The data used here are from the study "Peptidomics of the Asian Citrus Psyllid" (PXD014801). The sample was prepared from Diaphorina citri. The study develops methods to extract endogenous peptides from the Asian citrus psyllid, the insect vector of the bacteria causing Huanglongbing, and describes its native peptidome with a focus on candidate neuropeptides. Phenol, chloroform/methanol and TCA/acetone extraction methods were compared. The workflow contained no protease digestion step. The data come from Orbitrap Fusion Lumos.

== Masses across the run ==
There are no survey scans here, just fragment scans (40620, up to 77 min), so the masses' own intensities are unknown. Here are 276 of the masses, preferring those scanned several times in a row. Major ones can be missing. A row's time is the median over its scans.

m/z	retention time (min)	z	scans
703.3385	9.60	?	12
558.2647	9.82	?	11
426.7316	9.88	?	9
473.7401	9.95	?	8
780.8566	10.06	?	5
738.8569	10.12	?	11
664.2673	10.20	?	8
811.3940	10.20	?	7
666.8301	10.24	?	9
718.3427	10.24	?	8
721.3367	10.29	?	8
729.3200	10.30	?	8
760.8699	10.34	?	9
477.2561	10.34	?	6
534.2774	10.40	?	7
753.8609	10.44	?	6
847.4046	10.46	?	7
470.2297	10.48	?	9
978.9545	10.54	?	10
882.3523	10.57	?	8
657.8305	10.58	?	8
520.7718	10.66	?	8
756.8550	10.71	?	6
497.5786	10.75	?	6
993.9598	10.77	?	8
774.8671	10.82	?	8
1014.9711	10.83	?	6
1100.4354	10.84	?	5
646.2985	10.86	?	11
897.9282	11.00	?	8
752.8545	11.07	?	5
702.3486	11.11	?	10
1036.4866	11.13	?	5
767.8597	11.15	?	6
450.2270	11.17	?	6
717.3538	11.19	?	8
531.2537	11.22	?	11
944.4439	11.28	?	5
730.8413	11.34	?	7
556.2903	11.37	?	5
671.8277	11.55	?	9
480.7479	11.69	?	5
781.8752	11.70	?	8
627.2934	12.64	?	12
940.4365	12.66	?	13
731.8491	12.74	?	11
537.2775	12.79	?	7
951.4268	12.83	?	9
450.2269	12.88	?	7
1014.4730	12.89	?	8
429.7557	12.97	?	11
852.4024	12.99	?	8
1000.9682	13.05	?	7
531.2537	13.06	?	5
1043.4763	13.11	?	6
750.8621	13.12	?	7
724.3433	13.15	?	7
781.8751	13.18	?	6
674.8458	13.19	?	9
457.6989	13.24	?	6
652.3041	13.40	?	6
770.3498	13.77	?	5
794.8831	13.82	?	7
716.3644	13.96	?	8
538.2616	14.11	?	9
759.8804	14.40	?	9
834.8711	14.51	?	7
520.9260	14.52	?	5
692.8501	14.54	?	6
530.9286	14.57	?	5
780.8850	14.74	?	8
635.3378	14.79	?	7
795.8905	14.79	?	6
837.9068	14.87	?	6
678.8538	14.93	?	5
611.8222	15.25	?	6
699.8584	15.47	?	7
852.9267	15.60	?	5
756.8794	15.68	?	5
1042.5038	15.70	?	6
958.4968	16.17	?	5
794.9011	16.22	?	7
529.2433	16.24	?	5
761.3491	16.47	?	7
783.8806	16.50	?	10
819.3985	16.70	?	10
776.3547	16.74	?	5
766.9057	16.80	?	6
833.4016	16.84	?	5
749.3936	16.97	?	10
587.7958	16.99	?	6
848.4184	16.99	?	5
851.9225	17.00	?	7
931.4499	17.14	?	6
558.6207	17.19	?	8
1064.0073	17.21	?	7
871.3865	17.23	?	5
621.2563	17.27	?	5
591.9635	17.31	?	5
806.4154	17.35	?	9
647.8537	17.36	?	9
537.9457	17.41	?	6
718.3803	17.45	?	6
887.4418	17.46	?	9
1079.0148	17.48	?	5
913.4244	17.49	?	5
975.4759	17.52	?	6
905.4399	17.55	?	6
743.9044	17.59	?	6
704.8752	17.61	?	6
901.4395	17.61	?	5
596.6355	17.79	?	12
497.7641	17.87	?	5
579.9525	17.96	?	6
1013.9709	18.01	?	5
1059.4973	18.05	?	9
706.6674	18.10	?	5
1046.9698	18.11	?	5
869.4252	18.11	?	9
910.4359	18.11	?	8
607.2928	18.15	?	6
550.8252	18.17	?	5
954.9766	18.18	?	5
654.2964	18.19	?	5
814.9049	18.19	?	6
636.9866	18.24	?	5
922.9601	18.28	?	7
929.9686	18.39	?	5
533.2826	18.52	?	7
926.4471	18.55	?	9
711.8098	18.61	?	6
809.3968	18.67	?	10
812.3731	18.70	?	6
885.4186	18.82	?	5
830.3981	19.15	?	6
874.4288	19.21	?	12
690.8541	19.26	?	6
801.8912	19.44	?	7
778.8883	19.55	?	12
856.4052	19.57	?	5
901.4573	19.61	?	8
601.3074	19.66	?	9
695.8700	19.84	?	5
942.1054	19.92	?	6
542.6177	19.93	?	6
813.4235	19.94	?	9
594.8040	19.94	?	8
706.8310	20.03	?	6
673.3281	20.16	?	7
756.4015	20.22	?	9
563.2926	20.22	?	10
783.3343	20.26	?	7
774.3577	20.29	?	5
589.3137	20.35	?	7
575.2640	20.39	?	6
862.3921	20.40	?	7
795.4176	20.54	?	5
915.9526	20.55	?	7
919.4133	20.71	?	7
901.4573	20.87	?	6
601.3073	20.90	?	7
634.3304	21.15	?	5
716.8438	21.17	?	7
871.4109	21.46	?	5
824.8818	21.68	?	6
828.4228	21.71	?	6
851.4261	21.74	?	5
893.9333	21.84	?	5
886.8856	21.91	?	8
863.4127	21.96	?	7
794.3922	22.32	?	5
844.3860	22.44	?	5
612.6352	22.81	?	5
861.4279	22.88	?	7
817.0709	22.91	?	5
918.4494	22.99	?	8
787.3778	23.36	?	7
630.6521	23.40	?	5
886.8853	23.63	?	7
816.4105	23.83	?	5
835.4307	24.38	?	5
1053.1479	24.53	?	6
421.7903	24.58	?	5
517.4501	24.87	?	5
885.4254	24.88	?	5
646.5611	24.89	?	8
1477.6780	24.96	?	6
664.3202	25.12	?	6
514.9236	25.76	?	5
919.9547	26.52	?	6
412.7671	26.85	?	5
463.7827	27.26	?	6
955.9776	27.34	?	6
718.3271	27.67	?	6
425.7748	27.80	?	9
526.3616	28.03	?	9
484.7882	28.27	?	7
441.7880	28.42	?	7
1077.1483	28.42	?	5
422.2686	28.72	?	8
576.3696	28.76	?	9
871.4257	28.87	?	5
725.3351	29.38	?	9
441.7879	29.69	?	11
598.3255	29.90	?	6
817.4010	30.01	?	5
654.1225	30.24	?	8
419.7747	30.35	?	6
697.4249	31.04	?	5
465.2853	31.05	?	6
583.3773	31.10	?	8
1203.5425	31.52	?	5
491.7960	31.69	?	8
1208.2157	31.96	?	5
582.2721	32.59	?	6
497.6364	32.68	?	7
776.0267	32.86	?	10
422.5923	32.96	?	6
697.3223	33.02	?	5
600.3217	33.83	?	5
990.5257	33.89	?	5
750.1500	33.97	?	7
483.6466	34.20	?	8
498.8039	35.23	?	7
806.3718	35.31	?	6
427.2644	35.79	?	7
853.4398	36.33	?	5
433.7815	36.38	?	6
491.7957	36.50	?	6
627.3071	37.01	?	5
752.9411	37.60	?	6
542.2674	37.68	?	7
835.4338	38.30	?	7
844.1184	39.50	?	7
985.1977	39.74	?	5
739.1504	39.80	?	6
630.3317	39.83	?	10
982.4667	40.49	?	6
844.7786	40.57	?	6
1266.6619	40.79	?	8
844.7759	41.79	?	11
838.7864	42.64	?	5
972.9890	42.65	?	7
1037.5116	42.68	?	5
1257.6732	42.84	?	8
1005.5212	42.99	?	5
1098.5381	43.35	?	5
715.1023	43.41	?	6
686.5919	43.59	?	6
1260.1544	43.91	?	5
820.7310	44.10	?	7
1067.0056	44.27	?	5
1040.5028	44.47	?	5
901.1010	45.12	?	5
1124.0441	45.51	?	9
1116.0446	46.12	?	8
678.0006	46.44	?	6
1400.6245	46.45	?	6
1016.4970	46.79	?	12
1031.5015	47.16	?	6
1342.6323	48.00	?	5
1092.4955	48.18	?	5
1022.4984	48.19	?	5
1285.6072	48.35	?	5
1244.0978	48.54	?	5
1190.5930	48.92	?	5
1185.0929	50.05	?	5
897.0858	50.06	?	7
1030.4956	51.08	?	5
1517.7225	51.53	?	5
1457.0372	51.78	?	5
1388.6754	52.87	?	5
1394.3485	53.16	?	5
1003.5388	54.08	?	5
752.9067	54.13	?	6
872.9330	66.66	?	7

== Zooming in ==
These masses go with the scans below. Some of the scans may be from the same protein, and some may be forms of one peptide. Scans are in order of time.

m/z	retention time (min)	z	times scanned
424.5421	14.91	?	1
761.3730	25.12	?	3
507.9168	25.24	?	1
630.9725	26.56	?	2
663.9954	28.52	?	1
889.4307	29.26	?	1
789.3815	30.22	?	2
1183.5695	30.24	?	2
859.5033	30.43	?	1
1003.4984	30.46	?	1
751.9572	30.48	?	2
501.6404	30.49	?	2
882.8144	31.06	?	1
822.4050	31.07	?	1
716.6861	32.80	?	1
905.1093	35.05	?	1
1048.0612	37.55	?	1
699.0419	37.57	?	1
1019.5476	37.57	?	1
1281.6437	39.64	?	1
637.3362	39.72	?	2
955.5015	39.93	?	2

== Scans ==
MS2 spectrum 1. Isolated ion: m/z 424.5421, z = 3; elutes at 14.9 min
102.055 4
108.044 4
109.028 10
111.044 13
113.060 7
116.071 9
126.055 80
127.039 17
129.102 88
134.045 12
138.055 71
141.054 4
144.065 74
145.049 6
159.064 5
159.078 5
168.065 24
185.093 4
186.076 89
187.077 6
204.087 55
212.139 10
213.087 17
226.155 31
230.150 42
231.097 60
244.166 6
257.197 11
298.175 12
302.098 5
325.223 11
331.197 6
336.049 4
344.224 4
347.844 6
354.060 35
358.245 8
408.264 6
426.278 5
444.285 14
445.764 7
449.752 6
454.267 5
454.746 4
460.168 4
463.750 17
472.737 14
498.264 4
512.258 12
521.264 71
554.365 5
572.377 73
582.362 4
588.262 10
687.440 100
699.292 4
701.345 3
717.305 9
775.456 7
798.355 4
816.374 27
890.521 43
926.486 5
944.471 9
Matched peaks:
- 134.045: y1
- 231.097: y2
- 226.155: b2
- 325.223: b3
- 454.267: b4
- 582.362: b5
- 926.486: b9
- 463.750: b9^2
- 521.264: b10^2
- 213.087: y2-18
- 454.746: b9-18^2
- 512.258: b10-18^2
- 554.365: a5
- 102.055: immonium E
Plausible peptides:
1. PKVEKSAGEDPD (confidence 99%)
Source protein: Myosin heavy chain, muscle-like isoform X2 (LOC103524328, A0A3Q0JLG5)

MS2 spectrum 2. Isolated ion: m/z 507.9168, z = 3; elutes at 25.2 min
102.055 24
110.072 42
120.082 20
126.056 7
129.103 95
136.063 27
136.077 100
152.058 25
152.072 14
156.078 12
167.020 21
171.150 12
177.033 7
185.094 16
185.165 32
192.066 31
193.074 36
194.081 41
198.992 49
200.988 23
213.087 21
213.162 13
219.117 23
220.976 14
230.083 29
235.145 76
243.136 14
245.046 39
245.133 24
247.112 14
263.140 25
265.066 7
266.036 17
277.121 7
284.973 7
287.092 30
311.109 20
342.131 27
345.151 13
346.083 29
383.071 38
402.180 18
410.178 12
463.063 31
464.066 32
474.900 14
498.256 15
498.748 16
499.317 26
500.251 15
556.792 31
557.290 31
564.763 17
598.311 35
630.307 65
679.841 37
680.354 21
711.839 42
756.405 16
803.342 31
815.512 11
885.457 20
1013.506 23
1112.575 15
Matched peaks:
- 756.405: y6
- 885.457: y7
- 1013.506: y8
- 1112.575: y9
- 556.792: y9^2
- 630.307: y10^2
- 711.839: y11^2
- 474.900: y11^3
- 263.140: b2
- 410.178: b3
- 243.136: y2-18
- 498.256: y8-18^2
- 498.748: y8-17^2
- 598.311: y10-64^2
- 679.841: y11-64^2
- 245.133: b2-18
- 235.145: a2
- 102.055: immonium E
- 110.072: immonium H
- 136.077: immonium Y
- 557.290: y9^2 iso1
Plausible peptides:
1. VYM[+15.9949]VQETRTHEI (confidence 99%)
Source protein: Paramyosin, long form (LOC103508718, A0A3Q0IRX6)

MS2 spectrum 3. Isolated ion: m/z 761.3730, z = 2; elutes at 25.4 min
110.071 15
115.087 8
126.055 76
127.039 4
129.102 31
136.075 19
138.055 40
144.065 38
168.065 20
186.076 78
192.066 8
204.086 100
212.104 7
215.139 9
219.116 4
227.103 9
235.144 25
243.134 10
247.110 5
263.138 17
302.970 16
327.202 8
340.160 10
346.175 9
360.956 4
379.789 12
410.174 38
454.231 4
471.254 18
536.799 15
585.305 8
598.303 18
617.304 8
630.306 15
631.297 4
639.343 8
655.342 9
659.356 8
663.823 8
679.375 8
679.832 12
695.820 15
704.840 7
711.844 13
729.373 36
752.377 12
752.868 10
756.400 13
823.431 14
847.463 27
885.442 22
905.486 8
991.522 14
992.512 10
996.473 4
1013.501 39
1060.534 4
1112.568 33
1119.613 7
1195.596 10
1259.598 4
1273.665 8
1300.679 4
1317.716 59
The same neutral mass as scan 2, at another charge and at about the same time. The peaks in common include scan 2's b2, b3, y6, y7, y8, y9, y10^2 and y11^2.
Matched peaks:
- 756.400: y6
- 885.442: y7
- 1013.501: y8
- 1112.568: y9
- 1259.598: y10
- 630.306: y10^2
- 711.844: y11^2
- 263.138: b2
- 410.174: b3
- 631.297: b10^2
- 695.820: b11^2
- 243.134: y2-18
- 996.473: y8-17
- 598.303: y10-64^2
- 346.175: b3-64
- 1060.534: b9-64
- 235.144: a2
- 729.373: prec-64^2
- 752.868: prec-17^2
- 110.071: immonium H
- 136.075: immonium Y
Plausible peptides:
1. VYM[+15.9949]VQETRTHEI (confidence 99%)
Source protein: Paramyosin, long form (LOC103508718, A0A3Q0IRX6)

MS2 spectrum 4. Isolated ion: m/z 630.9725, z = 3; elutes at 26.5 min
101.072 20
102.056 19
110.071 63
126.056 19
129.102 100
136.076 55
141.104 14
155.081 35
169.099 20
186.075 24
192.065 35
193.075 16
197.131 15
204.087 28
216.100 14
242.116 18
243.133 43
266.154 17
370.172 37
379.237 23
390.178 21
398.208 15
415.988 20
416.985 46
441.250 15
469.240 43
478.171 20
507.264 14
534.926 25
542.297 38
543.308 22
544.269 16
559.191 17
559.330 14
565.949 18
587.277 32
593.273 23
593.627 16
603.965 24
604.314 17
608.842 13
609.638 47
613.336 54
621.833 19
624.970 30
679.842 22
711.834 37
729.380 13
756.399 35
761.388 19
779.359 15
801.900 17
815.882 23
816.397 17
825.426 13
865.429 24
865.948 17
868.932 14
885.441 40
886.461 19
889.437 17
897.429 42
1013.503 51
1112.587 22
Against scan 3, the neutral mass is about 369.16 Da heavier. Shared peaks include scan 3's y6, y7, y8, y9 and y11^2. Moved by the same mass, divided by the ion's charge: scan 3's b10^2 to 815.882 (b14^2 here).
Matched peaks:
- 398.208: y3
- 756.399: y6
- 885.441: y7
- 1013.503: y8
- 507.264: y8^2
- 1112.587: y9
- 711.834: y11^2
- 868.932: y14^2
- 897.429: y15^2
- 155.081: b2
- 242.116: b3
- 370.172: b4
- 469.240: b5
- 815.882: b14^2
- 243.133: y2-18
- 679.842: y11-64^2
- 816.397: y13-18^2
- 865.429: y15-64^2
- 609.638: prec-64^3
- 624.970: prec-18^3
- 101.072: immonium Q
- 102.056: immonium E
- 110.071: immonium H
- 136.076: immonium Y
Plausible peptides:
1. PGSQVYM[+15.9949]VQETRTHEI (confidence 99%)
Source protein: Paramyosin, long form (LOC103508718, A0A3Q0IRX6)

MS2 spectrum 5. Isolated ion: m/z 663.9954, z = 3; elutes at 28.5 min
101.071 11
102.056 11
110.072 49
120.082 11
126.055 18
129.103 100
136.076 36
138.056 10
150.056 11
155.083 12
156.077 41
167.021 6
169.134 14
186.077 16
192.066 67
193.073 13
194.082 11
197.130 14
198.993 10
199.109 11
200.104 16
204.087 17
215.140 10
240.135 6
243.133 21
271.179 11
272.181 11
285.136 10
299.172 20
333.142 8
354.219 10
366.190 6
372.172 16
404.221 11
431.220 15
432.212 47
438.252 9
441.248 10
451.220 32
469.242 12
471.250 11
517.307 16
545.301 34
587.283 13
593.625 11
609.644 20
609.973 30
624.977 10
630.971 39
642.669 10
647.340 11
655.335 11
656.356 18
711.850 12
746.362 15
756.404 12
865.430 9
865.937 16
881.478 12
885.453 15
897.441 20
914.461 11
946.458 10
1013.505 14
Relative to scan 4, the neutral mass is about 99.07 Da heavier. Shared peaks include that scan's y6, y7, y8, y11^2 and y15^2. Moved by the same mass, divided by the ion's charge: that scan's b4 to 469.242 (b5 here), b14^2 to 865.430 (b15^2 here).
Matched peaks:
- 756.404: y6
- 885.453: y7
- 1013.505: y8
- 711.850: y11^2
- 897.441: y15^2
- 197.130: b2
- 469.242: b5
- 746.362: b13^2
- 865.430: b15^2
- 243.133: y2-18
- 169.134: a2
- 441.248: a5
- 642.669: prec-64^3
- 101.071: immonium Q
- 102.056: immonium E
- 110.072: immonium H
- 136.076: immonium Y
- 865.937: b15^2 iso1
Plausible peptides:
1. VPGSQVYM[+15.9949]VQETRTHEI (confidence 99%)
Source protein: Paramyosin, long form (LOC103508718, A0A3Q0IRX6)

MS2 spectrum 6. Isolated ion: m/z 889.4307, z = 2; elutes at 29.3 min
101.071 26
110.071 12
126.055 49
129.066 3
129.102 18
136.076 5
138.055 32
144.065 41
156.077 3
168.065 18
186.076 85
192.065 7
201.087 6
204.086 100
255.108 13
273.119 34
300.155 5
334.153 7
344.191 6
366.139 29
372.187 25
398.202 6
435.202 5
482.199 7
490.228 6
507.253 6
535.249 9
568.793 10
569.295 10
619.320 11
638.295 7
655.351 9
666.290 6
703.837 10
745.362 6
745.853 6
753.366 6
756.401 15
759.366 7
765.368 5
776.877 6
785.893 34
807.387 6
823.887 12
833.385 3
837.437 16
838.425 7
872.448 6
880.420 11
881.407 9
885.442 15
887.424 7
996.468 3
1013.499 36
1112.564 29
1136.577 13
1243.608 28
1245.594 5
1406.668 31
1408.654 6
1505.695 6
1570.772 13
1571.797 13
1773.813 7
Relative to scan 4, this peptide measures about 113.05 Da lighter. Shared peaks include that scan's y3, y6, y7, y8, y8^2 and y9. Moved by the same mass, divided by the ion's charge: scan 4's b14^2 to 759.366 (b13^2 here).
Matched peaks:
- 398.202: y3
- 655.351: y5
- 756.401: y6
- 885.442: y7
- 1013.499: y8
- 507.253: y8^2
- 1112.564: y9
- 1243.608: y10
- 1406.668: y11
- 703.837: y11^2
- 753.366: y12^2
- 273.119: b3
- 372.187: b4
- 535.249: b5
- 666.290: b6
- 765.368: b7
- 759.366: b13^2
- 823.887: b14^2
- 996.468: y8-17
- 255.108: b3-18
- 344.191: a4
- 638.295: a6
- 880.420: prec-18^2
- 101.071: immonium Q
- 110.071: immonium H
- 136.076: immonium Y
Plausible peptides:
1. GSQVYMVQETRTHEI (confidence 99%)
Source protein: Paramyosin, long form (LOC103508718, A0A3Q0IRX6)

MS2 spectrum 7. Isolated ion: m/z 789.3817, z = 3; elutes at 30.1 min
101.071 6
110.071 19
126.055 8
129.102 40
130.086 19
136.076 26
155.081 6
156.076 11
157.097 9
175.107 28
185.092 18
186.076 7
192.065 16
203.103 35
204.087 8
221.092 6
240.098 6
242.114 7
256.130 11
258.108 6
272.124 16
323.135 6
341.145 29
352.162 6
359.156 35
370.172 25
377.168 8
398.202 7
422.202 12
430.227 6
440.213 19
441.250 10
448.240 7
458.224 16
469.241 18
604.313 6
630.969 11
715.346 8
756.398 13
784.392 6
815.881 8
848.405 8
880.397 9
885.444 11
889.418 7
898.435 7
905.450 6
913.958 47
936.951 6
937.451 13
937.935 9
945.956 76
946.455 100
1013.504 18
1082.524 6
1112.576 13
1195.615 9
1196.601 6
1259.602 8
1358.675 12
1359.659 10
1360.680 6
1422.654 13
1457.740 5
Compared with scan 5, this peptide measures about 376.16 Da heavier. Recurring here: scan 5's y6, y7 and y8.
Matched peaks:
- 398.202: y3
- 756.398: y6
- 885.444: y7
- 1013.504: y8
- 1112.576: y9
- 1259.602: y10
- 1422.654: y11
- 945.956: y16^2
- 1082.524: y19^2
- 203.103: b2
- 377.168: b4
- 1195.615: y10-64
- 1358.675: y11-64
- 1457.740: y12-64
- 913.958: y16-64^2
- 936.951: y16-18^2
- 937.451: y16-17^2
- 185.092: b2-18
- 272.124: b3-18
- 359.156: b4-18
- 458.224: b5-18
- 175.107: a2
- 242.114: internal PGS
- 370.172: internal PGSQ
- 469.241: internal PGSQV
- 101.071: immonium Q
- 110.071: immonium H
- 136.076: immonium Y
- 946.455: y16^2 iso1
Plausible peptides:
1. TTSSVPGSQVYM[+15.9949]VQETRTHEI (confidence 99%)
Source protein: Paramyosin, long form (LOC103508718, A0A3Q0IRX6)

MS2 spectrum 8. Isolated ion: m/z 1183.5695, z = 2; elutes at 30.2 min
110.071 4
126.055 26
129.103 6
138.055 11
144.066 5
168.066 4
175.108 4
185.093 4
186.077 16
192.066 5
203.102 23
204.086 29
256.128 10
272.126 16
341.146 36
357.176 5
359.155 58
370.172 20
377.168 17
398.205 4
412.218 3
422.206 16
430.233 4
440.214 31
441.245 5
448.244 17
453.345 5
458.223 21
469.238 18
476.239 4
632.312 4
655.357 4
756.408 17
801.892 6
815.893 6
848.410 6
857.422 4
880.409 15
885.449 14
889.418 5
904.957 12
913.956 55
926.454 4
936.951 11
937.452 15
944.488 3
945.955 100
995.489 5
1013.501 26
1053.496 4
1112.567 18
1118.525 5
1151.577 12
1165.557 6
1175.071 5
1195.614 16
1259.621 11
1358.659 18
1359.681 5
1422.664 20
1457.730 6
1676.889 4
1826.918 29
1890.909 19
The same neutral mass as scan 7, in a different charge state and at about the same time. Recurring here: scan 7's y3, y6, y7, y8, y9, y10, y11 and y16^2.
Matched peaks:
- 398.205: y3
- 655.357: y5
- 756.408: y6
- 885.449: y7
- 1013.501: y8
- 1112.567: y9
- 1259.621: y10
- 1422.664: y11
- 1890.909: y16
- 945.955: y16^2
- 995.489: y17^2
- 203.102: b2
- 377.168: b4
- 476.239: b5
- 1053.496: b19^2
- 1195.614: y10-64
- 1826.918: y16-64
- 913.956: y16-64^2
- 936.951: y16-18^2
- 937.452: y16-17^2
- 185.093: b2-18
- 272.126: b3-18
- 359.155: b4-18
- 458.223: b5-18
- 926.454: b10-18
- 175.108: a2
- 448.244: a5
- 1151.577: prec-64^2
- 1175.071: prec-17^2
- 357.176: internal VQE
- 370.172: internal PGSQ
- 110.071: immonium H
Plausible peptides:
1. TTSSVPGSQVYM[+15.9949]VQETRTHEI (confidence 99%)
Source protein: Paramyosin, long form (LOC103508718, A0A3Q0IRX6)

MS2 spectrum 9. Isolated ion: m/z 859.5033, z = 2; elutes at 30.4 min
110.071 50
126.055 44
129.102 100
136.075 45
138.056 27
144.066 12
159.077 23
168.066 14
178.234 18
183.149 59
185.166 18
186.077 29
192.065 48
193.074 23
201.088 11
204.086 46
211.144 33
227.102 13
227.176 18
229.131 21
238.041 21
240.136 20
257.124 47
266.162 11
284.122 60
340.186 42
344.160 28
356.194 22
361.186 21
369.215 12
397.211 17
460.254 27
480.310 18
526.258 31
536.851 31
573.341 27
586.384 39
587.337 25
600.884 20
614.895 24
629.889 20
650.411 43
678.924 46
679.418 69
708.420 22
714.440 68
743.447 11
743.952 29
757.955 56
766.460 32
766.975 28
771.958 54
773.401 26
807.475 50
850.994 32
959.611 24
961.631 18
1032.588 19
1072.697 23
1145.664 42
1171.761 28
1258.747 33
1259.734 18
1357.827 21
Matched peaks:
- 361.186: y5
- 460.254: y6
- 573.341: y7
- 284.122: b3
- 397.211: b4
- 526.258: b5
- 1032.588: b9
- 1145.664: b10
- 1258.747: b11
- 629.889: b11^2
- 1357.827: b12
- 679.418: b12^2
- 743.447: b14^2
- 771.958: b15^2
- 807.475: b16^2
- 757.955: y15-17^2
- 773.401: b7-18
- 159.077: a2
- 369.215: a4
- 850.994: prec-17^2
- 257.124: internal GAGA
- 340.186: internal PIE
- 110.071: immonium H
Plausible peptides:
1. ADPIEKHKLIIVGAGAS-[-0.9840] (confidence 99%)
Source protein: Spermine oxidase-like isoform X1 (LOC103519269, A0A1S4EN64)

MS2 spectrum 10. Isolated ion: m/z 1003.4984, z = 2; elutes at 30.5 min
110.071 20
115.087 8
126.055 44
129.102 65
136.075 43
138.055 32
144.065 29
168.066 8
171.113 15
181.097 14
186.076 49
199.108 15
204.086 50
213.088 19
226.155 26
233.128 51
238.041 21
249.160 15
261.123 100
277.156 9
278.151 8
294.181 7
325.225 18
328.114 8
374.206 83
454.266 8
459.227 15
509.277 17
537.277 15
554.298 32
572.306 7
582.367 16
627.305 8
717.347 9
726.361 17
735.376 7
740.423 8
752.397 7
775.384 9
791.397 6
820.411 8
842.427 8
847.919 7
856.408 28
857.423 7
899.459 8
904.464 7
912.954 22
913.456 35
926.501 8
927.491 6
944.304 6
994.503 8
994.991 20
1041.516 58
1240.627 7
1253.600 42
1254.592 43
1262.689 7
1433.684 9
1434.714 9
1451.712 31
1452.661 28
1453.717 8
Against scan 1, the neutral mass is about 734.38 Da heavier. Recurring here: that scan's b2, b3, b4, b5 and b9.
Matched peaks:
- 226.155: b2
- 325.225: b3
- 454.266: b4
- 582.367: b5
- 740.423: b7
- 926.501: b9
- 1041.516: b10
- 1253.600: b12
- 627.305: b12^2
- 1451.712: b14
- 726.361: b14^2
- 856.408: b16^2
- 912.954: b17^2
- 277.156: y2-18
- 735.376: y6-18
- 1433.684: b14-18
- 717.347: b14-18^2
- 994.503: prec-18^2
- 994.991: prec-17^2
- 328.114: internal DPD
- 374.206: internal PYL
- 459.227: internal PTPY
- 572.306: internal PTPYL
- 136.075: immonium Y
- 913.456: b17^2 iso1
Plausible peptides:
1. PKVEKSAGEDPDPTPYLY (confidence 90%)
Source protein: Myosin heavy chain, muscle-like isoform X2 (LOC103524328, A0A3Q0JLG5)

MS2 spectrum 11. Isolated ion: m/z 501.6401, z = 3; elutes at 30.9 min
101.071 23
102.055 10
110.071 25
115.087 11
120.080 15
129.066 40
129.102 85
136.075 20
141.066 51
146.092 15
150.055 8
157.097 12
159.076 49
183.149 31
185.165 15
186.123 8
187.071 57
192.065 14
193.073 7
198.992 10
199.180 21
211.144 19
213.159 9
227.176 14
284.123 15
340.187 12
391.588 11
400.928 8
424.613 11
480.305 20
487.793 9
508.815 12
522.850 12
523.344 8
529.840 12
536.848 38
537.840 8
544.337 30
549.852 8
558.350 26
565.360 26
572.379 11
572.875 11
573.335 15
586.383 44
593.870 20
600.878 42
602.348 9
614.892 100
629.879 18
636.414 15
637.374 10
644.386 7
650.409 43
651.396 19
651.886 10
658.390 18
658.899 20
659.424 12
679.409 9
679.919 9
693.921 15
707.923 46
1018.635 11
Compared with scan 9, this peptide measures about 215.09 Da lighter. Shared peaks include scan 9's b3, b11^2 and b12^2. Shifted by that mass: scan 9's y5 to 146.092 (y2 here).
Matched peaks:
- 146.092: y2
- 187.071: b2
- 284.123: b3
- 573.335: b10^2
- 629.879: b11^2
- 679.409: b12^2
- 707.923: b13^2
- 650.409: y12-17^2
- 159.076: a2
- 340.187: internal PIE
- 102.055: immonium E
- 110.071: immonium H
Plausible peptides:
1. ADPIEKHKLIIVGA-[-0.9840] (confidence 90%)
Source protein: Spermine oxidase-like isoform X1 (LOC103519269, A0A1S4EN64)

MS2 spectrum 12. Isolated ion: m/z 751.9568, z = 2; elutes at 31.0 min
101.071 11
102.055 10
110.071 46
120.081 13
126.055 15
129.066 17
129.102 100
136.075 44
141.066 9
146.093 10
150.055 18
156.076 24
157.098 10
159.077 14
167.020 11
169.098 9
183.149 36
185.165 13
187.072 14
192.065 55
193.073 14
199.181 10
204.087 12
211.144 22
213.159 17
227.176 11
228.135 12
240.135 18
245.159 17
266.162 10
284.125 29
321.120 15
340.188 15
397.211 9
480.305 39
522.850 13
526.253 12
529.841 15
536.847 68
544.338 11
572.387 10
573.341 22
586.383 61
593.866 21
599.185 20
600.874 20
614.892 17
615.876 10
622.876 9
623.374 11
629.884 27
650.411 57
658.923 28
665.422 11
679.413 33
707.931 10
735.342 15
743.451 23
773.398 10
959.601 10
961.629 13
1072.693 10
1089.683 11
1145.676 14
The same neutral mass as scan 11, in a different charge state and at about the same time. Recurring here: scan 11's b2, b3, b10^2, b11^2, b12^2, b13^2 and y2.
Matched peaks:
- 146.093: y2
- 245.159: y3
- 658.923: y12^2
- 187.072: b2
- 284.125: b3
- 397.211: b4
- 526.253: b5
- 1145.676: b10
- 573.341: b10^2
- 629.884: b11^2
- 679.413: b12^2
- 707.931: b13^2
- 1089.683: y10-17
- 650.411: y12-17^2
- 773.398: b7-18
- 159.077: a2
- 743.451: prec-17^2
- 340.188: internal PIE
- 102.055: immonium E
- 110.071: immonium H
Plausible peptides:
1. ADPIEKHKLIIVGA-[-0.9840] (confidence 95%)
Source protein: Spermine oxidase-like isoform X1 (LOC103519269, A0A1S4EN64)

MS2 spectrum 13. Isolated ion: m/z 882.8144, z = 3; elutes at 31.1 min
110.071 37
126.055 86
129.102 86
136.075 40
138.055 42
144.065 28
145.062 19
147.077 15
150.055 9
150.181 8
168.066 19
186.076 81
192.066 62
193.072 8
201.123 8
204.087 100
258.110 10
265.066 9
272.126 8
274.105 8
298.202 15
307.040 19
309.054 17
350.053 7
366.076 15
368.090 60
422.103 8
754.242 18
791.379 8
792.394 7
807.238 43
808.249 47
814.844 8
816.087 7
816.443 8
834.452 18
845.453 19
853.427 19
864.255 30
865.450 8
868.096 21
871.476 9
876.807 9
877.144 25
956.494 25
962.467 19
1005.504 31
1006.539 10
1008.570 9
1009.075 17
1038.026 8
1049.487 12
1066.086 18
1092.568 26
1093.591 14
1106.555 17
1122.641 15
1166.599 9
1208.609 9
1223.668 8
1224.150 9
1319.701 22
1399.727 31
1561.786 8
Matched peaks:
- 147.077: y1
- 1092.568: y8
- 1319.701: y10
- 1008.570: y16^2
- 1066.086: y17^2
- 1122.641: y18^2
- 1223.668: y20^2
- 201.123: b2
- 258.110: y2-18
- 876.807: prec-18^3
- 877.144: prec-17^3
- 136.075: immonium Y
- 1009.075: y16^2 iso1
Plausible peptides:
1. LSDSLDKVNQKVNIYKRQLQEQ (confidence 90%)
Source protein: Paramyosin, long form (LOC103508718, A0A3Q0IRX6)

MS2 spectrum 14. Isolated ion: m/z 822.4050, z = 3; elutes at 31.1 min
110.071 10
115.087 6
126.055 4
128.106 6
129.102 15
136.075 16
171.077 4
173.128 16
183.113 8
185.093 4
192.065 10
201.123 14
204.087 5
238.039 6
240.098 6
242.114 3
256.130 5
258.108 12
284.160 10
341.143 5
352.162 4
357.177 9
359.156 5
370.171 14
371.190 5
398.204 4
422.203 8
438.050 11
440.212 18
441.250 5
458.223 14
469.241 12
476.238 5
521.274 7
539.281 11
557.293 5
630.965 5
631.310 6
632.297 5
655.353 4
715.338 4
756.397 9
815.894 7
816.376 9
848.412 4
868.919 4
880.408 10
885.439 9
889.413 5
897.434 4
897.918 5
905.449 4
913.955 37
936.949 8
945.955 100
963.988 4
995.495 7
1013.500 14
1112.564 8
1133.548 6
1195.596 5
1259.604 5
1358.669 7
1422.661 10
Against scan 8, this peptide measures about 99.07 Da heavier. Shared peaks include scan 8's y6, y7, y8, y9, y10, y11, y16^2 and y17^2. Shifted by that mass: scan 8's b4 to 476.238 (b5 here).
Matched peaks:
- 398.204: y3
- 655.353: y5
- 756.397: y6
- 885.439: y7
- 1013.500: y8
- 1112.564: y9
- 1259.604: y10
- 1422.661: y11
- 868.919: y14^2
- 897.434: y15^2
- 945.955: y16^2
- 995.495: y17^2
- 201.123: b2
- 476.238: b5
- 1358.669: y11-64
- 913.955: y16-64^2
- 936.949: y16-18^2
- 183.113: b2-18
- 284.160: b3-18
- 371.190: b4-18
- 458.223: b5-18
- 557.293: b6-18
- 173.128: a2
- 240.098: internal QE-18
- 242.114: internal PGS
- 258.108: internal QE
- 341.143: internal QET-18
- 357.177: internal VQE
- 359.156: internal QET
- 370.171: internal PGSQ
- 469.241: internal PGSQV
- 110.071: immonium H
- 136.075: immonium Y
Plausible peptides:
1. VTTSSVPGSQVYM[+15.9949]VQETRTHEI (confidence 99%)
Source protein: Paramyosin, long form (LOC103508718, A0A3Q0IRX6)

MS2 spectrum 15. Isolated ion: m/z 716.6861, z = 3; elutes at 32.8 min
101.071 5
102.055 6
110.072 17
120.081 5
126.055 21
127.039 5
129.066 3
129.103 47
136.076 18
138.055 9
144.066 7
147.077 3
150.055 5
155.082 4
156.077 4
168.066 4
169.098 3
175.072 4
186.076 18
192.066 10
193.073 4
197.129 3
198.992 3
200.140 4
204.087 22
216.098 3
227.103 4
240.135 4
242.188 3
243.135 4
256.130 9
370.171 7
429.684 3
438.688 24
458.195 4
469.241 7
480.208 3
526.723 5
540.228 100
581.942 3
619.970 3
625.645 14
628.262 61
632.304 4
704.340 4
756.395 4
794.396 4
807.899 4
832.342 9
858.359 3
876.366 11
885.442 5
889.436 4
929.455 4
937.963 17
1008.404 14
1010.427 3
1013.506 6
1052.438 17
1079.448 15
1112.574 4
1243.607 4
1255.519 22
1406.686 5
Compared with scan 6, this peptide measures about 370.19 Da heavier. Recurring here: that scan's y6, y7, y8, y9, y10 and y11.
Matched peaks:
- 756.395: y6
- 885.442: y7
- 1013.506: y8
- 1112.574: y9
- 1243.607: y10
- 1406.686: y11
- 889.436: y15^2
- 937.963: y16^2
- 625.645: y16^3
- 175.072: b2
- 243.135: y2-18
- 929.455: y16-17^2
- 256.130: b3-18
- 147.077: a2
- 101.071: immonium Q
- 102.055: immonium E
- 110.072: immonium H
- 136.076: immonium Y
Plausible peptides:
1. SSVPGSQVYMVQETRTHEI (confidence 99%)
Source protein: Paramyosin, long form (LOC103508718, A0A3Q0IRX6)

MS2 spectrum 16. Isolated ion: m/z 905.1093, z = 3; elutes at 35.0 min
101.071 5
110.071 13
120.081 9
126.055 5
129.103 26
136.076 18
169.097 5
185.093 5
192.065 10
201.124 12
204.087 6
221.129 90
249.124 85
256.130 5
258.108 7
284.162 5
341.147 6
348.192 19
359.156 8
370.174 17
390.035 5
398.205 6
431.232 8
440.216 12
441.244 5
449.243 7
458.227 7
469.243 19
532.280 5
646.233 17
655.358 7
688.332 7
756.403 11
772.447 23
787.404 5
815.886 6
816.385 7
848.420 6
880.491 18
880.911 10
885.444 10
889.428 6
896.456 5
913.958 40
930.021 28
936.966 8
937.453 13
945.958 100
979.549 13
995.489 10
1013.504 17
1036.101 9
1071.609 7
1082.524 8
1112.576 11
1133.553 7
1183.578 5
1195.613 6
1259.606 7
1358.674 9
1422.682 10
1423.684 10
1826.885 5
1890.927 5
Relative to scan 14, the neutral mass is about 248.11 Da heavier. Recurring here: that scan's y6, y7, y8, y9, y10, y11, y16^2 and y17^2. Moved by the same mass: that scan's b2 to 449.243 (b4 here).
Matched peaks:
- 398.205: y3
- 655.358: y5
- 756.403: y6
- 885.444: y7
- 1013.504: y8
- 1112.576: y9
- 1259.606: y10
- 1422.682: y11
- 1890.927: y16
- 945.958: y16^2
- 995.489: y17^2
- 1082.524: y19^2
- 1183.578: y21^2
- 249.124: b2
- 348.192: b3
- 449.243: b4
- 1195.613: y10-64
- 1358.674: y11-64
- 816.385: y13-18^2
- 913.958: y16-64^2
- 936.966: y16-18^2
- 937.453: y16-17^2
- 431.232: b4-18
- 532.280: b5-18
- 221.129: a2
- 201.124: internal VT
- 258.108: internal QE
- 284.162: internal SVP
- 341.147: internal QET-18
- 359.156: internal QET
- 370.174: internal PGSQ
- 458.227: internal VQET
- 469.243: internal PGSQV
- 101.071: immonium Q
- 110.071: immonium H
- 120.081: immonium F
- 136.076: immonium Y
- 1423.684: y11 iso1
Plausible peptides:
1. TFVTTSSVPGSQVYM[+15.9949]VQETRTHEI (confidence 99%)
Source protein: Paramyosin, long form (LOC103508718, A0A3Q0IRX6)

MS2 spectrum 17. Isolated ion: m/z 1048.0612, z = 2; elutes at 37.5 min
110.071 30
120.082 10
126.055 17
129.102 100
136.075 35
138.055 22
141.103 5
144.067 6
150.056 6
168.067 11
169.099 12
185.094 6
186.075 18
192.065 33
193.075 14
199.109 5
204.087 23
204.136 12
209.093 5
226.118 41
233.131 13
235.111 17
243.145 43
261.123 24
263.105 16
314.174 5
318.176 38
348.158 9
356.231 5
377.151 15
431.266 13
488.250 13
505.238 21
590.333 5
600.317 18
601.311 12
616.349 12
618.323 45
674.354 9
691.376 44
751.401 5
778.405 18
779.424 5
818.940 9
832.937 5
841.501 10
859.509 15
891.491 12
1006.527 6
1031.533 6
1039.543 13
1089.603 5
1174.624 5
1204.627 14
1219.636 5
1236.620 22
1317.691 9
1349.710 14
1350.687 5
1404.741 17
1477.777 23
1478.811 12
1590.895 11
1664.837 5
Matched peaks:
- 204.136: y2
- 318.176: y3
- 431.266: y4
- 691.376: y6
- 778.405: y7
- 891.491: y8
- 1006.527: y9
- 1236.620: y11
- 1349.710: y12
- 1477.777: y13
- 1590.895: y14
- 263.105: b2
- 377.151: b3
- 505.238: b4
- 618.323: b5
- 859.509: b7
- 1089.603: b9
- 1204.627: b10
- 1317.691: b11
- 1404.741: b12
- 751.401: b13^2
- 1664.837: b14
- 832.937: b14^2
- 674.354: y6-17
- 600.317: b5-18
- 841.501: b7-18
- 235.111: a2
- 590.333: a5
- 1039.543: prec-17^2
- 185.094: internal SP
- 233.131: internal PY-28
- 243.145: internal NK
- 261.123: internal PY
- 348.158: internal SPY
- 356.231: internal NKI
- 488.250: internal PYIN
- 616.349: internal PYINK
- 120.082: immonium F
- 136.075: immonium Y
Plausible peptides:
1. DFNKIKITEDISPYINKG (confidence 99%)
Source protein: Uncharacterized protein LOC108252709 isoform X1 (LOC108252709, A0A1S4EET8)

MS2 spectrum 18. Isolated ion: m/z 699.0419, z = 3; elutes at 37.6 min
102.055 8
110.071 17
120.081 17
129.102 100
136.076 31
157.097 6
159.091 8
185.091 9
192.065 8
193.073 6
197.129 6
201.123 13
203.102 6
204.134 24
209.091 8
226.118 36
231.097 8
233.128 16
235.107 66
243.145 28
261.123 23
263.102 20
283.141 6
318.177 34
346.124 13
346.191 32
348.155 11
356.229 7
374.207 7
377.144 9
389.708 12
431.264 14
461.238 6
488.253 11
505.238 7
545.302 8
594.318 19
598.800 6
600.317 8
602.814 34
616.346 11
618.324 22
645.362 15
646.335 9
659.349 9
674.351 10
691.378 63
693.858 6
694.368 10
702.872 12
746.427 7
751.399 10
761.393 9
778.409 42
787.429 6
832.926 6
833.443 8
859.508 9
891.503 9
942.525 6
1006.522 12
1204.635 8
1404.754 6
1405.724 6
The same neutral mass as scan 17, at another charge and at about the same time. Recurring here: scan 17's b14^2, y2, y3, y4, y6, y7, y8 and y9.
Matched peaks:
- 204.134: y2
- 318.177: y3
- 431.264: y4
- 594.318: y5
- 691.378: y6
- 346.191: y6^2
- 778.409: y7
- 389.708: y7^2
- 891.503: y8
- 1006.522: y9
- 263.102: b2
- 377.144: b3
- 505.238: b4
- 618.324: b5
- 746.427: b6
- 859.508: b7
- 545.302: b9^2
- 1204.635: b10
- 602.814: b10^2
- 659.349: b11^2
- 1404.754: b12
- 702.872: b12^2
- 751.399: b13^2
- 832.926: b14^2
- 674.351: y6-17
- 761.393: y7-17
- 787.429: y14-17^2
- 600.317: b5-18
- 942.525: b8-18
- 693.858: b12-18^2
- 694.368: b12-17^2
- 235.107: a2
- 157.097: internal SP-28
- 185.091: internal SP
- 201.123: internal IS
- 203.102: internal TE-28
- 231.097: internal TE
- 233.128: internal PY-28
- 243.145: internal NK
- 261.123: internal PY
- 346.124: internal TED
- 348.155: internal SPY
- 356.229: internal NKI
- 374.207: internal PYI
- 461.238: internal ISPY
- 488.253: internal PYIN
- 616.346: internal PYINK
- 102.055: immonium E
- 120.081: immonium F
- 136.076: immonium Y
Plausible peptides:
1. DFNKIKITEDISPYINKG (confidence 99%)
Source protein: Uncharacterized protein LOC108252709 isoform X1 (LOC108252709, A0A1S4EET8)

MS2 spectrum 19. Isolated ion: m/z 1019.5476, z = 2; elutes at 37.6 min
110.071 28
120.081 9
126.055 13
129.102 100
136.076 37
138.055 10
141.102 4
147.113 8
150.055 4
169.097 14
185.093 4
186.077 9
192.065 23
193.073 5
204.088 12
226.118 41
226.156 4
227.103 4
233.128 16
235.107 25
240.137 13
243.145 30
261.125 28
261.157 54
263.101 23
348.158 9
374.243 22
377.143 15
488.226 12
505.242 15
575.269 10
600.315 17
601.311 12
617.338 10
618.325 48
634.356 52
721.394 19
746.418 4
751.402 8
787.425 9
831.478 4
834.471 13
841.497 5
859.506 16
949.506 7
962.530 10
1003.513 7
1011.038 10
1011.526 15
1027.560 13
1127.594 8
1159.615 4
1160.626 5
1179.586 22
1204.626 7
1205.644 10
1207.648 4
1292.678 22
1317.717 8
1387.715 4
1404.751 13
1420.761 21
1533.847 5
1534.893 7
Compared with scan 18, this peptide measures about 57.02 Da lighter. Recurring here: that scan's b3, b4, b5, b6, b7, b10, b12 and b13^2. Moved by the same mass: that scan's y2 to 147.113 (y1 here), y3 to 261.157 (y2 here), y4 to 374.243 (y3 here), y6 to 634.356 (y5 here), y7 to 721.394 (y6 here).
Matched peaks:
- 147.113: y1
- 261.157: y2
- 374.243: y3
- 634.356: y5
- 721.394: y6
- 834.471: y7
- 949.506: y8
- 1179.586: y10
- 1292.678: y11
- 1420.761: y12
- 1533.847: y13
- 831.478: y14^2
- 263.101: b2
- 377.143: b3
- 505.242: b4
- 618.325: b5
- 746.418: b6
- 859.506: b7
- 1204.626: b10
- 1317.717: b11
- 1404.751: b12
- 751.402: b13^2
- 129.102: y1-18
- 243.145: y2-18
- 617.338: y5-17
- 600.315: b5-18
- 841.497: b7-18
- 1387.715: b12-17
- 235.107: a2
- 1011.038: prec-17^2
- 185.093: internal SP
- 233.128: internal PY-28
- 261.125: internal PY
- 348.158: internal SPY
- 120.081: immonium F
- 136.076: immonium Y
Plausible peptides:
1. DFNKIKITEDISPYINK (confidence 99%)
Source protein: Uncharacterized protein LOC108252709 isoform X1 (LOC108252709, A0A1S4EET8)

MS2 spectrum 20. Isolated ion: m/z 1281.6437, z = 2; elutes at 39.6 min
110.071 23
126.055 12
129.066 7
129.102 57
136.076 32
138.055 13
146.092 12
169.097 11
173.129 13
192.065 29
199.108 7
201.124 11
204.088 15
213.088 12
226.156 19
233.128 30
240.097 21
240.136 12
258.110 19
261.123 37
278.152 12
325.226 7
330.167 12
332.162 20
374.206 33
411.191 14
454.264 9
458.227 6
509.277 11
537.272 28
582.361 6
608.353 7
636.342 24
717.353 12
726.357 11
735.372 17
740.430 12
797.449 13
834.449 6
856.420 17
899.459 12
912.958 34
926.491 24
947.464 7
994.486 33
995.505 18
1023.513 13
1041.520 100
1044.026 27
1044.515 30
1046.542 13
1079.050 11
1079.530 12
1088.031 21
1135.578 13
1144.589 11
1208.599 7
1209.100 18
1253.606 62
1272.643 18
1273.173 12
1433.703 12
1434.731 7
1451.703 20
Relative to scan 10, the neutral mass is about 556.29 Da heavier. The peaks in common include scan 10's b7, b9, b10, b12, b14, b14^2, b16^2 and b17^2.
Matched peaks:
- 226.156: b2
- 325.226: b3
- 454.264: b4
- 582.361: b5
- 740.430: b7
- 797.449: b8
- 926.491: b9
- 1041.520: b10
- 1253.606: b12
- 1451.703: b14
- 726.357: b14^2
- 856.420: b16^2
- 912.958: b17^2
- 994.486: b18^2
- 1044.026: b19^2
- 1208.599: b22^2
- 129.066: y1-18
- 258.110: y2-18
- 458.227: y4-18
- 1023.513: b10-18
- 1433.703: b14-18
- 717.353: b14-18^2
- 1135.578: b21-17^2
- 1272.643: prec-18^2
- 173.129: internal SL-28
- 199.108: internal PT
- 201.124: internal SL
- 213.088: internal DP
- 233.128: internal PY-28
- 261.123: internal PY
- 330.167: internal SLE
- 374.206: internal PYL
- 411.191: internal PDPT
- 537.272: internal PYLY
- 636.342: internal PYLYV
- 735.372: internal PTPYLY
- 136.076: immonium Y
- 1209.100: b22^2 iso1
Plausible peptides:
1. PKVEKSAGEDPDPTPYLYVSLEQ (confidence 90%)
Source protein: Myosin heavy chain, muscle-like isoform X2 (LOC103524328, A0A3Q0JLG5)

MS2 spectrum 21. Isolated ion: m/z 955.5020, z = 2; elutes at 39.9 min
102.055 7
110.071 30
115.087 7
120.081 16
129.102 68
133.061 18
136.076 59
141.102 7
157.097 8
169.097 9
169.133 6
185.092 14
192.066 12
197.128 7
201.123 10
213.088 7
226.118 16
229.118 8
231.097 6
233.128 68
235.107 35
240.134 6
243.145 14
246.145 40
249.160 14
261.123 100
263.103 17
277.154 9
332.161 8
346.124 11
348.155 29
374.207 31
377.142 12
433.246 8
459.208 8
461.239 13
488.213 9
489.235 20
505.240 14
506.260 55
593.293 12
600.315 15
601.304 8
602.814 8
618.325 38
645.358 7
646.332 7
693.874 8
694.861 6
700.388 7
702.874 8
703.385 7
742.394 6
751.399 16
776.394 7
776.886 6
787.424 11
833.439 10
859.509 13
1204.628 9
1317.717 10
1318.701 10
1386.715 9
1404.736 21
Relative to scan 19, the neutral mass is about 128.09 Da lighter. The peaks in common include scan 19's b2, b3, b4, b5, b7, b10, b12 and b13^2. Moved by the same mass: scan 19's y2 to 133.061 (y1 here), y3 to 246.145 (y2 here), y5 to 506.260 (y4 here), y6 to 593.293 (y5 here).
Matched peaks:
- 133.061: y1
- 246.145: y2
- 506.260: y4
- 593.293: y5
- 703.385: y12^2
- 263.103: b2
- 377.142: b3
- 505.240: b4
- 618.325: b5
- 859.509: b7
- 1204.628: b10
- 602.814: b10^2
- 1404.736: b12
- 702.874: b12^2
- 751.399: b13^2
- 229.118: y2-17
- 489.235: y4-17
- 488.213: b4-17
- 600.315: b5-18
- 601.304: b5-17
- 1386.715: b12-18
- 693.874: b12-18^2
- 742.394: b13-18^2
- 235.107: a2
- 157.097: internal SP-28
- 185.092: internal SP
- 201.123: internal IS
- 213.088: internal TE-18
- 231.097: internal TE
- 233.128: internal PY-28
- 243.145: internal NK
- 249.160: internal YI-28
- 261.123: internal PY
- 277.154: internal YI
- 346.124: internal TED
- 348.155: internal SPY
- 374.207: internal PYI
- 459.208: internal ITED
- 461.239: internal ISPY
- 102.055: immonium E
- 120.081: immonium F
- 136.076: immonium Y
Plausible peptides:
1. DFNKIKITEDISPYIN (confidence 99%)
Source protein: Uncharacterized protein LOC108252709 isoform X1 (LOC108252709, A0A1S4EET8)

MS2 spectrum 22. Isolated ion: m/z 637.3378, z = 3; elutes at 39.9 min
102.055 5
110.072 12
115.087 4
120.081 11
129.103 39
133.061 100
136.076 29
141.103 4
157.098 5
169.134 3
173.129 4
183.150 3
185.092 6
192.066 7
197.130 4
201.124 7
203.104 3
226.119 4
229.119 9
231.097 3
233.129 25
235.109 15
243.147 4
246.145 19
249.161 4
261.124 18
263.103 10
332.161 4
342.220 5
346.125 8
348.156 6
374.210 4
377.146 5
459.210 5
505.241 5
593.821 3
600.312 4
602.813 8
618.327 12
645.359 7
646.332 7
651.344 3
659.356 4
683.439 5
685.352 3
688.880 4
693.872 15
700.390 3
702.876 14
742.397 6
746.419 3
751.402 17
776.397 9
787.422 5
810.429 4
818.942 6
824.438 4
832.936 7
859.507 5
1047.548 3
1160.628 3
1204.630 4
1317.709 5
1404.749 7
The same neutral mass as scan 21, at another charge and at about the same time. Shared peaks include scan 21's b7, b10, b10^2, b12, b12^2, b13^2, y1 and y2.
Matched peaks:
- 133.061: y1
- 246.145: y2
- 263.103: b2
- 377.146: b3
- 505.241: b4
- 618.327: b5
- 746.419: b6
- 859.507: b7
- 1204.630: b10
- 602.813: b10^2
- 1317.709: b11
- 659.356: b11^2
- 1404.749: b12
- 702.876: b12^2
- 751.402: b13^2
- 832.936: b14^2
- 229.119: y2-17
- 600.312: b5-18
- 693.872: b12-18^2
- 742.397: b13-18^2
- 235.109: a2
- 157.098: internal SP-28
- 173.129: internal IS-28
- 185.092: internal SP
- 201.124: internal IS
- 203.104: internal TE-28
- 231.097: internal TE
- 233.129: internal PY-28
- 243.147: internal NK
- 261.124: internal PY
- 346.125: internal TED
- 348.156: internal SPY
- 374.210: internal PYI
- 459.210: internal ITED
- 102.055: immonium E
- 120.081: immonium F
- 136.076: immonium Y
Plausible peptides:
1. DFNKIKITEDISPYIN (confidence 99%)
Source protein: Uncharacterized protein LOC108252709 isoform X1 (LOC108252709, A0A1S4EET8)

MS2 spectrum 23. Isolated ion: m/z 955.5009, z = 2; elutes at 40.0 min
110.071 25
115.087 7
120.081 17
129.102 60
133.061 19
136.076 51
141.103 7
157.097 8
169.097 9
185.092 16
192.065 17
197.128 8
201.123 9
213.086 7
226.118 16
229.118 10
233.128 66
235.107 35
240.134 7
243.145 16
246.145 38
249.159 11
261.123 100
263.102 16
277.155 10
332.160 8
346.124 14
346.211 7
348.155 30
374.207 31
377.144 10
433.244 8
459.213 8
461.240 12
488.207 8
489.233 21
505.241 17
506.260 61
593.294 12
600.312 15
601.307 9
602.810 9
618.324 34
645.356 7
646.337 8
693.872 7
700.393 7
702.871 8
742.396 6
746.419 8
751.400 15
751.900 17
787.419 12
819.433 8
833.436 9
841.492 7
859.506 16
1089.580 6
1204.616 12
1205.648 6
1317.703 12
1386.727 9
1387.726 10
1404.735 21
Same precursor as scan 21 and at about the same time. Recurring here: that scan's b10^2, b12, b12^2, b13^2, y1, y2, y4 and y5.
Matched peaks:
- 133.061: y1
- 246.145: y2
- 506.260: y4
- 593.294: y5
- 263.102: b2
- 377.144: b3
- 505.241: b4
- 618.324: b5
- 746.419: b6
- 859.506: b7
- 1204.616: b10
- 602.810: b10^2
- 1317.703: b11
- 1404.735: b12
- 702.871: b12^2
- 751.400: b13^2
- 229.118: y2-17
- 489.233: y4-17
- 600.312: b5-18
- 841.492: b7-18
- 1386.727: b12-18
- 693.872: b12-18^2
- 742.396: b13-18^2
- 235.107: a2
- 157.097: internal SP-28
- 185.092: internal SP
- 201.123: internal IS
- 233.128: internal PY-28
- 243.145: internal NK
- 249.159: internal YI-28
- 261.123: internal PY
- 277.155: internal YI
- 346.124: internal TED
- 348.155: internal SPY
- 374.207: internal PYI
- 461.240: internal ISPY
- 120.081: immonium F
- 136.076: immonium Y
- 751.900: b13^2 iso1
- 1387.726: b12-18 iso1
Plausible peptides:
1. DFNKIKITEDISPYIN (confidence 99%)
Source protein: Uncharacterized protein LOC108252709 isoform X1 (LOC108252709, A0A1S4EET8)

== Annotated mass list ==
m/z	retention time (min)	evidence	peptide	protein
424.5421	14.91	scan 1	PKVEKSAGEDPD	Myosin heavy chain, muscle-like isoform X2 (A0A3Q0JLG5)
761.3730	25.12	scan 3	VYM[+15.9949]VQETRTHEI	Paramyosin, long form (A0A3Q0IRX6)
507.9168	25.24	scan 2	VYM[+15.9949]VQETRTHEI	Paramyosin, long form (A0A3Q0IRX6)
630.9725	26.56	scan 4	PGSQVYM[+15.9949]VQETRTHEI	Paramyosin, long form (A0A3Q0IRX6)
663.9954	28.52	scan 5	VPGSQVYM[+15.9949]VQETRTHEI	Paramyosin, long form (A0A3Q0IRX6)
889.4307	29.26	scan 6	GSQVYMVQETRTHEI	Paramyosin, long form (A0A3Q0IRX6)
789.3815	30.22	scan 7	TTSSVPGSQVYM[+15.9949]VQETRTHEI	Paramyosin, long form (A0A3Q0IRX6)
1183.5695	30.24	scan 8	TTSSVPGSQVYM[+15.9949]VQETRTHEI	Paramyosin, long form (A0A3Q0IRX6)
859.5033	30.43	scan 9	ADPIEKHKLIIVGAGAS-[-0.9840]	Spermine oxidase-like isoform X1 (A0A1S4EN64)
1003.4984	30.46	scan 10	PKVEKSAGEDPDPTPYLY	Myosin heavy chain, muscle-like isoform X2 (A0A3Q0JLG5)
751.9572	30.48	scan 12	ADPIEKHKLIIVGA-[-0.9840]	Spermine oxidase-like isoform X1 (A0A1S4EN64)
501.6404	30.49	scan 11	ADPIEKHKLIIVGA-[-0.9840]	Spermine oxidase-like isoform X1 (A0A1S4EN64)
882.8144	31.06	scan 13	LSDSLDKVNQKVNIYKRQLQEQ	Paramyosin, long form (A0A3Q0IRX6)
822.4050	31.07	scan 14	VTTSSVPGSQVYM[+15.9949]VQETRTHEI	Paramyosin, long form (A0A3Q0IRX6)
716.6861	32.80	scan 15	SSVPGSQVYMVQETRTHEI	Paramyosin, long form (A0A3Q0IRX6)
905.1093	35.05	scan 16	TFVTTSSVPGSQVYM[+15.9949]VQETRTHEI	Paramyosin, long form (A0A3Q0IRX6)
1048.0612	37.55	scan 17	DFNKIKITEDISPYINKG	Uncharacterized protein LOC108252709 isoform X1 (A0A1S4EET8)
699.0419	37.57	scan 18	DFNKIKITEDISPYINKG	Uncharacterized protein LOC108252709 isoform X1 (A0A1S4EET8)
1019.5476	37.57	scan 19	DFNKIKITEDISPYINK	Uncharacterized protein LOC108252709 isoform X1 (A0A1S4EET8)
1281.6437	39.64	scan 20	PKVEKSAGEDPDPTPYLYVSLEQ	Myosin heavy chain, muscle-like isoform X2 (A0A3Q0JLG5)
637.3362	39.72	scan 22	DFNKIKITEDISPYIN	Uncharacterized protein LOC108252709 isoform X1 (A0A1S4EET8)
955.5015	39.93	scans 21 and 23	DFNKIKITEDISPYIN	Uncharacterized protein LOC108252709 isoform X1 (A0A1S4EET8)

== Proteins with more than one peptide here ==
- Scans 1, 10 and 20: 3 peptides of Myosin heavy chain, muscle-like isoform X2 (LOC103524328, A0A3Q0JLG5). These scans cover residues 2-24 of its 642 residues.
- Scans 2, 3, 4, 5, 6, 7, 8, 13, 14, 15 and 16: 9 peptides of Paramyosin, long form (LOC103508718, A0A3Q0IRX6). These scans cover residues 1264-1285 and 1326-1349 of its 1349 residues.
- Scans 9, 11 and 12: 2 peptides of Spermine oxidase-like isoform X1 (LOC103519269, A0A1S4EN64). These scans cover residues 22-38 of its 512 residues.
- Scans 17, 18, 19, 21, 22 and 23: 3 peptides of Uncharacterized protein LOC108252709 isoform X1 (LOC108252709, A0A1S4EET8). These scans cover residues 259-276 of its 372 residues.